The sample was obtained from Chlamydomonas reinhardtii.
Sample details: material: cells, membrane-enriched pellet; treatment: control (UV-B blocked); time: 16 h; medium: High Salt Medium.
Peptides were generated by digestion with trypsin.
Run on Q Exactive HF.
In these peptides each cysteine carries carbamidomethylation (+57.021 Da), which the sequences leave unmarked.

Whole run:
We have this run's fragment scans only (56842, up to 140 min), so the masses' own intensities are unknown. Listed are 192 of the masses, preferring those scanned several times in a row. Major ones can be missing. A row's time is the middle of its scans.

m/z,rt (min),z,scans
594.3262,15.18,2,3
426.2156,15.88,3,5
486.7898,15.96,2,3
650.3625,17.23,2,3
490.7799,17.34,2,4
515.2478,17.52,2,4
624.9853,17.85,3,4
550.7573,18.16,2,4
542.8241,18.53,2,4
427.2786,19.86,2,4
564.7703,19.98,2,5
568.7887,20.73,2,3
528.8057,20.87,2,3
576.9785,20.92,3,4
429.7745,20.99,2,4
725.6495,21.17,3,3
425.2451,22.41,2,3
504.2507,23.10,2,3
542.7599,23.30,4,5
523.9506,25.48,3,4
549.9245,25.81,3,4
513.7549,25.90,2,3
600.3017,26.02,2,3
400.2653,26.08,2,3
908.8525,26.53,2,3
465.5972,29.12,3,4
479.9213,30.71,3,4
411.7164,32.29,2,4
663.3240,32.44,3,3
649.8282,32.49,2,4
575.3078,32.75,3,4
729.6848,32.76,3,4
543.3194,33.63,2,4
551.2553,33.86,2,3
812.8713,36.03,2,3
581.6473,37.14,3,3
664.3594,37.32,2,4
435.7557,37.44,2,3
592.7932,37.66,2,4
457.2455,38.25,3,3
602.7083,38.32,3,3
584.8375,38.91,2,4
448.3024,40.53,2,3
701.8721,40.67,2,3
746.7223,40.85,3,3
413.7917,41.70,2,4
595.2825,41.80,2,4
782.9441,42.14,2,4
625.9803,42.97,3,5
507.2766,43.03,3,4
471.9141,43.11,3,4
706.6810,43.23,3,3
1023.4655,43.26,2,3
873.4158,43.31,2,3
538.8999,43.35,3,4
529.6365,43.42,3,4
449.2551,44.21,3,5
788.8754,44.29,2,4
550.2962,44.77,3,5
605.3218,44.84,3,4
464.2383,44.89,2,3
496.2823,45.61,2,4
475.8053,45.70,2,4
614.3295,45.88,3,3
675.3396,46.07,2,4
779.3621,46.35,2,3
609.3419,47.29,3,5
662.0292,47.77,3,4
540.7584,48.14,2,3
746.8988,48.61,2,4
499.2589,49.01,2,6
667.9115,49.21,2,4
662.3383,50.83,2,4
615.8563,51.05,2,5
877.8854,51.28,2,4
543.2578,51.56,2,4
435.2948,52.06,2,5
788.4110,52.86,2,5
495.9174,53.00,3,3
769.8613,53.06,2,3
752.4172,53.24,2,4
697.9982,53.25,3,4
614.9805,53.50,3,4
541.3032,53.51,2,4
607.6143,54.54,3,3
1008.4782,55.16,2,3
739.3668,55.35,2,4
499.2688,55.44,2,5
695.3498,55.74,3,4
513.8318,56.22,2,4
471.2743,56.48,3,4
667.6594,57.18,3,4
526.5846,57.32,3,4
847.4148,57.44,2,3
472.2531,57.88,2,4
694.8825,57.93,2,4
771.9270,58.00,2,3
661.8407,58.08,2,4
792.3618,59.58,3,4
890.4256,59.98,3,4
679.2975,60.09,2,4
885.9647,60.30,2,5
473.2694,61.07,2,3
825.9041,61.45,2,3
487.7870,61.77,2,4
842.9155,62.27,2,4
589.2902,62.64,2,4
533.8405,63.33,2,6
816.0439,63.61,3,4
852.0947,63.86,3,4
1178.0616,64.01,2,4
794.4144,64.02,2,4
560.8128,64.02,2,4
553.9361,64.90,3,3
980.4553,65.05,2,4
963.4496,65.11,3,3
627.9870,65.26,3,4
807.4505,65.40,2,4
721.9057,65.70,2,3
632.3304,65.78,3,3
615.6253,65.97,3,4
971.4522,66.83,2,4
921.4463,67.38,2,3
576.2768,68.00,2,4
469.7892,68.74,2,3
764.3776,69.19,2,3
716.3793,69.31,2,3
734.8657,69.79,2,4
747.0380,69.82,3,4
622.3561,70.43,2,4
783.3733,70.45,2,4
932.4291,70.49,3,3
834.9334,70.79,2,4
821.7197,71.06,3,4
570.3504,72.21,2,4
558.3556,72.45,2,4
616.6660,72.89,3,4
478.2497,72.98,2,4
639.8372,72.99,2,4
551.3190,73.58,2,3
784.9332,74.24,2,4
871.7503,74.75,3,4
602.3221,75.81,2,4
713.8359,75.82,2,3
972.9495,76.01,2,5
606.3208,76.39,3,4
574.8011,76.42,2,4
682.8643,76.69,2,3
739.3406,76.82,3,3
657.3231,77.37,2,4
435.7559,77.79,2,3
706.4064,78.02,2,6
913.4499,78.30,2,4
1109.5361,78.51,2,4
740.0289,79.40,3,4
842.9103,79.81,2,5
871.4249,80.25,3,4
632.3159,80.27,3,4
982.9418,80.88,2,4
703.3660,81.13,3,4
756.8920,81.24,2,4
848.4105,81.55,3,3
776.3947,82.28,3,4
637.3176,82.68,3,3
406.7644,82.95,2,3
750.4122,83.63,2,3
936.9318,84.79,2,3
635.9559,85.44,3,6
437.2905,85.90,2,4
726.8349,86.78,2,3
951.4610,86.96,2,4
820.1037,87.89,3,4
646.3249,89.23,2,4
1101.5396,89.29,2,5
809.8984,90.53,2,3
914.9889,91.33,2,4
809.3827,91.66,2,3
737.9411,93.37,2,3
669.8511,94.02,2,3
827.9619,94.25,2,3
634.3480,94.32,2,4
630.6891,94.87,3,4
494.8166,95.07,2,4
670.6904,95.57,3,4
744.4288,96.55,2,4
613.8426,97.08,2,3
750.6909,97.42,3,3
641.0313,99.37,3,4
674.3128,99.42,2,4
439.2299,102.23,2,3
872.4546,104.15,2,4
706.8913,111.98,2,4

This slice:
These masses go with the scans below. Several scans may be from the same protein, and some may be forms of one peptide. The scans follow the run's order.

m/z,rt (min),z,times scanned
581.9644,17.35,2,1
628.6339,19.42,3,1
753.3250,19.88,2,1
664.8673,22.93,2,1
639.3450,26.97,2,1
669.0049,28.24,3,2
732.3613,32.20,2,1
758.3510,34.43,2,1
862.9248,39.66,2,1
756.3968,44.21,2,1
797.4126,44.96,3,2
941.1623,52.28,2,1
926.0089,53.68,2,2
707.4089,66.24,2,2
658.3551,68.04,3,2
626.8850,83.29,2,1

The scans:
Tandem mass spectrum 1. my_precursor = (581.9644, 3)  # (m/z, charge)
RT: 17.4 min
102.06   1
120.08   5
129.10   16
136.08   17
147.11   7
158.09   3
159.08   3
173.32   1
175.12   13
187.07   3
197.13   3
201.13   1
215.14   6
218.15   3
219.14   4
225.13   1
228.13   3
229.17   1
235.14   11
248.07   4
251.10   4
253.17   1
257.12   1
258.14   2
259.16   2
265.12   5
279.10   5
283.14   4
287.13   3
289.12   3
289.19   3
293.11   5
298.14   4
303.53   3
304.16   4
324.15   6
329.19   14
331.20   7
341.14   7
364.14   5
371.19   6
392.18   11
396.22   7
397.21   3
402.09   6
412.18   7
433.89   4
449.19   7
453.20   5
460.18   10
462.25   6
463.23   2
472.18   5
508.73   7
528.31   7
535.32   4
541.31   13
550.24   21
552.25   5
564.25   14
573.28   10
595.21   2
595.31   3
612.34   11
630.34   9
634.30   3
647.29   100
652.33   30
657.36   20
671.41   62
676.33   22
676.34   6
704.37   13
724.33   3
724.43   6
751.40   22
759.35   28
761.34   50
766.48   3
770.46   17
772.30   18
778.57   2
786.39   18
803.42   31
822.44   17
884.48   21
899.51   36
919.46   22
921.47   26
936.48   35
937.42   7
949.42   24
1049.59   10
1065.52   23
Peaks accounted for:
175.12,y1
449.19,y3
550.24,y4
647.29,y5
324.15,y5++
761.34,y6
786.39,y13++
287.13,b3
528.31,b5
657.36,b6
884.48,b8
158.09,y1-NH3
102.06,immonium E
Possible sequences:
#1 TANKLEINVNPTCNR (99%)

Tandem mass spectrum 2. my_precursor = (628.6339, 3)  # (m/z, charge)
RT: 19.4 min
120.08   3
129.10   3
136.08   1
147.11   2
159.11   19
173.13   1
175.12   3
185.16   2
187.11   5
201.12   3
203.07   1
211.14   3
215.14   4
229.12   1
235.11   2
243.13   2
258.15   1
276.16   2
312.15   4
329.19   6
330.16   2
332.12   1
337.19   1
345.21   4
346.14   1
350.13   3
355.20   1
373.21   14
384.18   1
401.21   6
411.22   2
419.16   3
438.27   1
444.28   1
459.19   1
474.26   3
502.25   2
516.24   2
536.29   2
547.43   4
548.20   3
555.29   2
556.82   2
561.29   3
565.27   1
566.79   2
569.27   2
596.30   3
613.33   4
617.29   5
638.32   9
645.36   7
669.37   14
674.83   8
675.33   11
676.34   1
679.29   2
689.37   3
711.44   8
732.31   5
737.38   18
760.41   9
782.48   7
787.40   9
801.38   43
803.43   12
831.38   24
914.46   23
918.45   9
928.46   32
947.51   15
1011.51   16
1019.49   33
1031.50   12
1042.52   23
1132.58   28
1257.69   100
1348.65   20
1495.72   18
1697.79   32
Peaks accounted for:
147.11,y1
276.16,y2
373.21,y3
474.26,y4
561.29,y5
675.33,y6
803.43,y7
918.45,y8
1019.49,y9
1132.58,y10
566.79,y10++
1348.65,y12
674.83,y12++
1495.72,y13
1697.79,y15
187.11,b2
129.10,y1-H2O
258.15,y2-H2O
355.20,y3-H2O
229.12,y4-NH3++
159.11,a2
312.15,internal SEL-H2O
330.16,internal SEL
332.12,internal SDF-H2O
350.13,internal SDF
120.08,immonium F
Possible sequences:
#1 SVSDFSELTDKNSTPEK (99%)

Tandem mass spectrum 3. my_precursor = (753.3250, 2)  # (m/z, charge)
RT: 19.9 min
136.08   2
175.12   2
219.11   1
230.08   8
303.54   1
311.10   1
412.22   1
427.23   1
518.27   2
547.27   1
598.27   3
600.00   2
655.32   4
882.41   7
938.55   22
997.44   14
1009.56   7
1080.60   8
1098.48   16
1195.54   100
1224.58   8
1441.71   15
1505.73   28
Peaks accounted for:
175.12,y1
882.41,y7
997.44,y8
1098.48,y9
1195.54,y10
598.27,y10++
311.10,b2
136.08,immonium Y
Possible sequences:
#1 YM(ox)PTDCEAAYIR (90%)

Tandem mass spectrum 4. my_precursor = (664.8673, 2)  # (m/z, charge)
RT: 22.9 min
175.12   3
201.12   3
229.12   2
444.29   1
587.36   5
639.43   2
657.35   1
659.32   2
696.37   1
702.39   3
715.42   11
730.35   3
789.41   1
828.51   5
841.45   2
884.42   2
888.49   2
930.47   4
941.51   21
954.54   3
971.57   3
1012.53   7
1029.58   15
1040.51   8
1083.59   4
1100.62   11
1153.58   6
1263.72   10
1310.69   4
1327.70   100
Peaks accounted for:
175.12,y1
587.36,y5
715.42,y6
828.51,y7
1029.58,y9
1100.62,y10
229.12,b2
1083.59,y10-NH3
201.12,a2
Possible sequences:
#1 DLASNIQGNLKR (99%)

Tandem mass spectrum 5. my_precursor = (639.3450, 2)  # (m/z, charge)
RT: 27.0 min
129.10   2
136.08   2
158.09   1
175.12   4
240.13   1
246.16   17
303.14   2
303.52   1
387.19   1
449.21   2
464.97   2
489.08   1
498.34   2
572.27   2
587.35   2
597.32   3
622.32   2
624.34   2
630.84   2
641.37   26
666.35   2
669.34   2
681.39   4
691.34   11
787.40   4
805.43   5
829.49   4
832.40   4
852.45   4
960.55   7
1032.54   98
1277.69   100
Peaks accounted for: nothing assigned
Possible sequences: none found

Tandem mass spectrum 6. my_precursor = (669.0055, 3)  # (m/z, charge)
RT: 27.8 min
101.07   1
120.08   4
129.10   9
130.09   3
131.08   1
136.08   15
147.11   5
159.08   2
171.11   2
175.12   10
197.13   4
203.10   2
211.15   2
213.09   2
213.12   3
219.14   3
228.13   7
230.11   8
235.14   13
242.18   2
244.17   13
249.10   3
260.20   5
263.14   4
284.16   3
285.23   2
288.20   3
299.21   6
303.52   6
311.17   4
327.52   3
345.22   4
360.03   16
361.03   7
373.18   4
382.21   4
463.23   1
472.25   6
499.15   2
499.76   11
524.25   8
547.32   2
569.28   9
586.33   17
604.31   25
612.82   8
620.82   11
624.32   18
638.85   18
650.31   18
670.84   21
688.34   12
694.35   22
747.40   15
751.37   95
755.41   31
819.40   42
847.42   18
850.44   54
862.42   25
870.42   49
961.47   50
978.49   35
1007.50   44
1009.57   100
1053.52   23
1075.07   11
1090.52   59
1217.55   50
Peaks accounted for:
175.12,y1
524.25,y4
694.35,y6
751.37,y7
850.44,y8
870.42,b8
961.47,y9-NH3
569.28,b11-NH3++
228.13,internal VGA
101.07,immonium Q
120.08,immonium F
Possible sequences:
#1 DKAHLSAM(ox)GVQVGAVSFDR as its M+1 isotope (90%)

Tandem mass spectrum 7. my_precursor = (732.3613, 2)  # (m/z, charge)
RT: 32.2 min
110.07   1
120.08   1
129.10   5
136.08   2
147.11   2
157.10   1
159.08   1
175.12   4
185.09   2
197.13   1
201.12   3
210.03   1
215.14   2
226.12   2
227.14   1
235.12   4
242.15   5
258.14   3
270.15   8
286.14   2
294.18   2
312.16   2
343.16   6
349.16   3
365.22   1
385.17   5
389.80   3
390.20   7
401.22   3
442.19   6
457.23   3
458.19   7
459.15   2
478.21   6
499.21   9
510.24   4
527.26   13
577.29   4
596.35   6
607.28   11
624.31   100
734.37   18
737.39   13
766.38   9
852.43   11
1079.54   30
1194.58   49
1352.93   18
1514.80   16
Peaks accounted for:
147.11,y1
390.20,y3
527.26,y4
624.31,y5
737.39,y6
852.43,y7
1079.54,y10
1194.58,y11
270.15,b3
385.17,b4
442.19,b5
499.21,b6
129.10,y1-H2O
258.14,y2-H2O
510.24,y4-NH3
607.28,y5-NH3
242.15,a3
235.12,internal PH
286.14,internal LDG
343.16,internal LDGG
349.16,internal PHN
110.07,immonium H
Possible sequences:
#1 (fo)-GALDGGLDIPHNEK (90%)

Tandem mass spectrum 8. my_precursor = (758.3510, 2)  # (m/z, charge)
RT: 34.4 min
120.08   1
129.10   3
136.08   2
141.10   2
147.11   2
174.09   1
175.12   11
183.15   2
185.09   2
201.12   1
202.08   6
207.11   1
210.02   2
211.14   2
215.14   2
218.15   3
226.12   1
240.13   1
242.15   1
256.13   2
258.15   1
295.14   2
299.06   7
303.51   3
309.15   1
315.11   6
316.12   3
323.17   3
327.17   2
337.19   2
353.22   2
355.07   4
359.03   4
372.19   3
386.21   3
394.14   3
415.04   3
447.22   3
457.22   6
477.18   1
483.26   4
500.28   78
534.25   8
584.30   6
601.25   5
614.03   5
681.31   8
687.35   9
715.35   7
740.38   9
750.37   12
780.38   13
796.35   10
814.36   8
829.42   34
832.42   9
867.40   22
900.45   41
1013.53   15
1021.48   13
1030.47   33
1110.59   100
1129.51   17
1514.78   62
Peaks accounted for:
147.11,y1
218.15,y2
447.22,y4
534.25,y5
681.31,y6
780.38,y7
867.40,y8
1030.47,y9
226.12,b3
129.10,y1-H2O
201.12,y2-NH3
141.10,a2
120.08,immonium F
136.08,immonium Y
Possible sequences:
#1 APGCVYSVFSNDAK as its M+1 isotope (99%)

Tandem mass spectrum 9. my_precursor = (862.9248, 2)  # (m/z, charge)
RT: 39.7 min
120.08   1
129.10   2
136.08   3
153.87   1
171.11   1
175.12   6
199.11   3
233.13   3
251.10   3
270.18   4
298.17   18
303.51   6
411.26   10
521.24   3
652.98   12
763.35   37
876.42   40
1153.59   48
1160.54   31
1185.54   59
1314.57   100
Peaks accounted for:
175.12,y1
763.35,y7
876.42,y8
1185.54,y11
1314.57,y12
199.11,b2
298.17,b3
411.26,b4
171.11,a2
270.18,a3
Possible sequences:
#1 (fo)-VAVIEGHDIGGTCVNR (35%)

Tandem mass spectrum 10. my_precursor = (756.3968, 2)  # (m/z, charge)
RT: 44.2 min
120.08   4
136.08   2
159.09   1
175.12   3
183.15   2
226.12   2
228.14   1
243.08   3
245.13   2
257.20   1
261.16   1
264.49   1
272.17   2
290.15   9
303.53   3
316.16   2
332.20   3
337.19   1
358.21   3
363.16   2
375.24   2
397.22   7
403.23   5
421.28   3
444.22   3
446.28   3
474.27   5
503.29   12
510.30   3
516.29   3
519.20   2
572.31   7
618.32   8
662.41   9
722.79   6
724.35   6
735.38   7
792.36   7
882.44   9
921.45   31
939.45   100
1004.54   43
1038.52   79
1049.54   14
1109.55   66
Peaks accounted for:
175.12,y1
375.24,y3
503.29,y4
618.32,y5
882.44,y7
939.45,y8
1038.52,y9
1109.55,y10
290.15,b3
403.23,b4
474.27,b5
358.21,y3-NH3
921.45,y8-H2O
446.28,a5
228.14,internal AVG
261.16,internal FL
332.20,internal AFL
120.08,immonium F
136.08,immonium Y
Possible sequences:
#1 AAFLAVGTYDQTVR (99%)

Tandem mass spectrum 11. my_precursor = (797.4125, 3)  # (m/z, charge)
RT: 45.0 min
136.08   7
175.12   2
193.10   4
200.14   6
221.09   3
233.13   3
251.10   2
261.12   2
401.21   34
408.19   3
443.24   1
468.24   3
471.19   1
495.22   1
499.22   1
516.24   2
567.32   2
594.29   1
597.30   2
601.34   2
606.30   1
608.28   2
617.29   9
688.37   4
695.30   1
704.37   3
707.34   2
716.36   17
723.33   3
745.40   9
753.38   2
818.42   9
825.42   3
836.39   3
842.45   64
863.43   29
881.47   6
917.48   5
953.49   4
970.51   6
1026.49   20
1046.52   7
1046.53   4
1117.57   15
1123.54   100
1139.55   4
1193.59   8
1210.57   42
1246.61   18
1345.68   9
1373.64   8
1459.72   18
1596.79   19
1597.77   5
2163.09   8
Peaks accounted for:
175.12,y1
601.34,y6
688.37,y7
745.40,y8
842.45,y9
970.51,y10
1117.57,y11
1246.61,y12
1345.68,y13
1459.72,y14
1596.79,y15
2163.09,y21
825.42,y9-NH3
200.14,a2
468.24,internal PLGAE
567.32,internal PLGAEV
Possible sequences:
#1 NIPLGAEVHNVEFQPGSGGQLAR (99%)
Likely co-fragmented peptide: GYYSPYFVTDPER, charge 2, m/z 797.36; its peaks: b2 221.09, y3 401.21, b4 471.19, y4 516.24, y5 617.29, y6 716.36, y7 863.43, y8 1026.49, y9 1123.54, y10 1210.57, y11 1373.64

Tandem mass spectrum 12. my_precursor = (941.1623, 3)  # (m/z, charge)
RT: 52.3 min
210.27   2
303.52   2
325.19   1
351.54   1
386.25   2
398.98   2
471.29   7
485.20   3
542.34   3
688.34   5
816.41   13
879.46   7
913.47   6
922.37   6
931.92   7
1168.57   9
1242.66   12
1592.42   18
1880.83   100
Peaks accounted for:
471.29,y4
542.34,y5
1242.66,y12
688.34,b7
816.41,b8
913.47,b9
1168.57,b12
325.19,internal PVQ
Possible sequences:
#1 EHGPAPVQPPSAPVNVEAQVSSVAPNIK as its M+2 isotope (90%)

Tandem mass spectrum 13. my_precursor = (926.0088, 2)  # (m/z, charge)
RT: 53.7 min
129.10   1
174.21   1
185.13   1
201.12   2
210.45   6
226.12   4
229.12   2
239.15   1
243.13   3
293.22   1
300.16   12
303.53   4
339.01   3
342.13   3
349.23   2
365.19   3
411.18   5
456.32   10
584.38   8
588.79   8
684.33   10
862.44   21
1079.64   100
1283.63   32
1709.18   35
Peaks accounted for:
456.32,y4
584.38,y6
1079.64,y11
185.13,b2
300.16,b3
129.10,y1-H2O
201.12,internal DL-CO
226.12,internal GAP
229.12,internal DL
243.13,internal LE
411.18,internal EPSP
Possible sequences:
#1 LADLETEPSPTLGAPVLK (90%)

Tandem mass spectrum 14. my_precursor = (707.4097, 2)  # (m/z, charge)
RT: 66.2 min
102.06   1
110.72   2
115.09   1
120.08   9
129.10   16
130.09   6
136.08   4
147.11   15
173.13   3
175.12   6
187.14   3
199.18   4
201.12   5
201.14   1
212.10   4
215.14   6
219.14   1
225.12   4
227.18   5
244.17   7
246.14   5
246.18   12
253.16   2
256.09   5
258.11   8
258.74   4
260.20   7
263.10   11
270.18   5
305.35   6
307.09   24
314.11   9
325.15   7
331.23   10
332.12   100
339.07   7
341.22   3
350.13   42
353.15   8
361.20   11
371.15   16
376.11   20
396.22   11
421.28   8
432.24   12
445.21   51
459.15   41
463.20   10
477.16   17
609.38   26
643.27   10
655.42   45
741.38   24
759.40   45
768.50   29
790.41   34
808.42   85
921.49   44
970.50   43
Peaks accounted for:
147.11,y1
260.20,y2
331.23,y3
655.42,y6
768.50,y7
371.15,b4
759.40,b7
970.50,b9
129.10,y1-H2O
130.09,y1-NH3
353.15,b4-H2O
741.38,b7-H2O
396.22,internal PNLA
120.08,immonium F
Possible sequences:
#1 (pyro)-QGTTFKLPNLAIK (99%)

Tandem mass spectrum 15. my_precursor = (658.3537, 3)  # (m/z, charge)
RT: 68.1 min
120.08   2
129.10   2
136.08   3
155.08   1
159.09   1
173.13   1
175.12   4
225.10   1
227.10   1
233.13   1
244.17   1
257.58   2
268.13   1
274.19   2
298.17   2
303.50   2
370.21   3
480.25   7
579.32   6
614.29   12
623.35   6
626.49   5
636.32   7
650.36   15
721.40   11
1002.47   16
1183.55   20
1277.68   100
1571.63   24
Peaks accounted for:
175.12,y1
480.25,y4
579.32,y5
650.36,y6
721.40,y7
370.21,b3
136.08,immonium Y
Possible sequences:
#1 LQQIQAAEAAEVAAVYAAR (90%)

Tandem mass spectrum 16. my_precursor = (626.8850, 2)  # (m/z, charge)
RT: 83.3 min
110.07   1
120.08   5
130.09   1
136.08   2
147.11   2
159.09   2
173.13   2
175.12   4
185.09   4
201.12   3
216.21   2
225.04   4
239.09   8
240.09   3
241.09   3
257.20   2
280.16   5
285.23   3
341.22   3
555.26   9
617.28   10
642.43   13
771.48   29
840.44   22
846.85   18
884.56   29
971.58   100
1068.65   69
Peaks accounted for:
175.12,y1
642.43,y5
771.48,y6
884.56,y7
971.58,y8
1068.65,y9
173.13,internal SL-CO
185.09,internal PS
201.12,internal SL
Possible sequences:
#1 AIPSLELLLQR (99%)

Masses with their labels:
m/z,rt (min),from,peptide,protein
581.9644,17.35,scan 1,TANKLEINVNPTCNR,Pherophorin domain-containing protein (A0A2K3CNM5)
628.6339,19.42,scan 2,SVSDFSELTDKNSTPEK,rpl2
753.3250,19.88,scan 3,YM(ox)PTDCEAAYIR,Splicing factor 3B subunit 3 (A0A2K3DHC5)
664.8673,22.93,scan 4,DLASNIQGNLKR,Dihydrolipoyl dehydrogenase (A0A2K3E5S1)
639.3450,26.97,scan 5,unknown,-
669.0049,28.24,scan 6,DKAHLSAM(ox)GVQVGAVSFDR as its M+1 isotope,Dihydrolipoyl dehydrogenase (A0A2K3E5S1)
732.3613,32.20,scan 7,(fo)-GALDGGLDIPHNEK,Large ribosomal subunit protein uL18 C-terminal eukaryotes domain-containing protein (A8HP55)
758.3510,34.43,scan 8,APGCVYSVFSNDAK as its M+1 isotope,Pherophorin domain-containing protein (A0A2K3CNM5)
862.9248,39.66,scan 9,(fo)-VAVIEGHDIGGTCVNR (only a guess),"Dihydrolipoyl dehydrogenase (A0A2K3E5S1), if the peptide is right"
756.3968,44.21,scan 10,AAFLAVGTYDQTVR,Splicing factor 3B subunit 3 (A0A2K3DHC5)
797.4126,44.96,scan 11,NIPLGAEVHNVEFQPGSGGQLAR,rpl2
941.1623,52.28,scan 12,EHGPAPVQPPSAPVNVEAQVSSVAPNIK as its M+2 isotope,Flavodoxin-like domain-containing protein (A0A2K3D4W9)
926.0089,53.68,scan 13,LADLETEPSPTLGAPVLK,Flavodoxin-like domain-containing protein (A0A2K3D4W9)
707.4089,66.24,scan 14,(pyro)-QGTTFKLPNLAIK,Pherophorin domain-containing protein (A0A2K3CNM5)
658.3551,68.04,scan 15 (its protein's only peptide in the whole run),LQQIQAAEAAEVAAVYAAR,CP-type G domain-containing protein (A0A2K3CU15) (rests on one peptide)
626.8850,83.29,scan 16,AIPSLELLLQR,Flavodoxin-like domain-containing protein (A0A2K3D4W9)

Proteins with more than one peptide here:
- Scans 1, 8 and 14: 3 peptides of Pherophorin domain-containing protein (CHLRE_17g696700v5, A0A2K3CNM5). These scans cover residues 86-100, 320-332 and 366-379 of its 391 residues.
- Scans 2 and 11: 2 peptides of Large ribosomal subunit protein uL2c (rpl2, Q8HTL2). These scans cover residues 17-33 and 136-158 of its 278 residues.
- Scans 3 and 10: 2 peptides of Splicing factor 3B subunit 3 (CHLRE_08g372800v5, A0A2K3DHC5). These scans cover residues 601-614 and 912-923 of its 1214 residues.
- Scans 4 and 6: 2 peptides of Dihydrolipoyl dehydrogenase (CHLRE_01g016514v5, A0A2K3E5S1). These scans cover residues 145-163 and 172-183 of its 585 residues. Scan 9 may belong here too.
- Scans 12, 13 and 16: 3 peptides of Flavodoxin-like domain-containing protein (CHLRE_12g531900v5, A0A2K3D4W9). These scans cover residues 57-84, 159-169 and 656-673 of its 722 residues.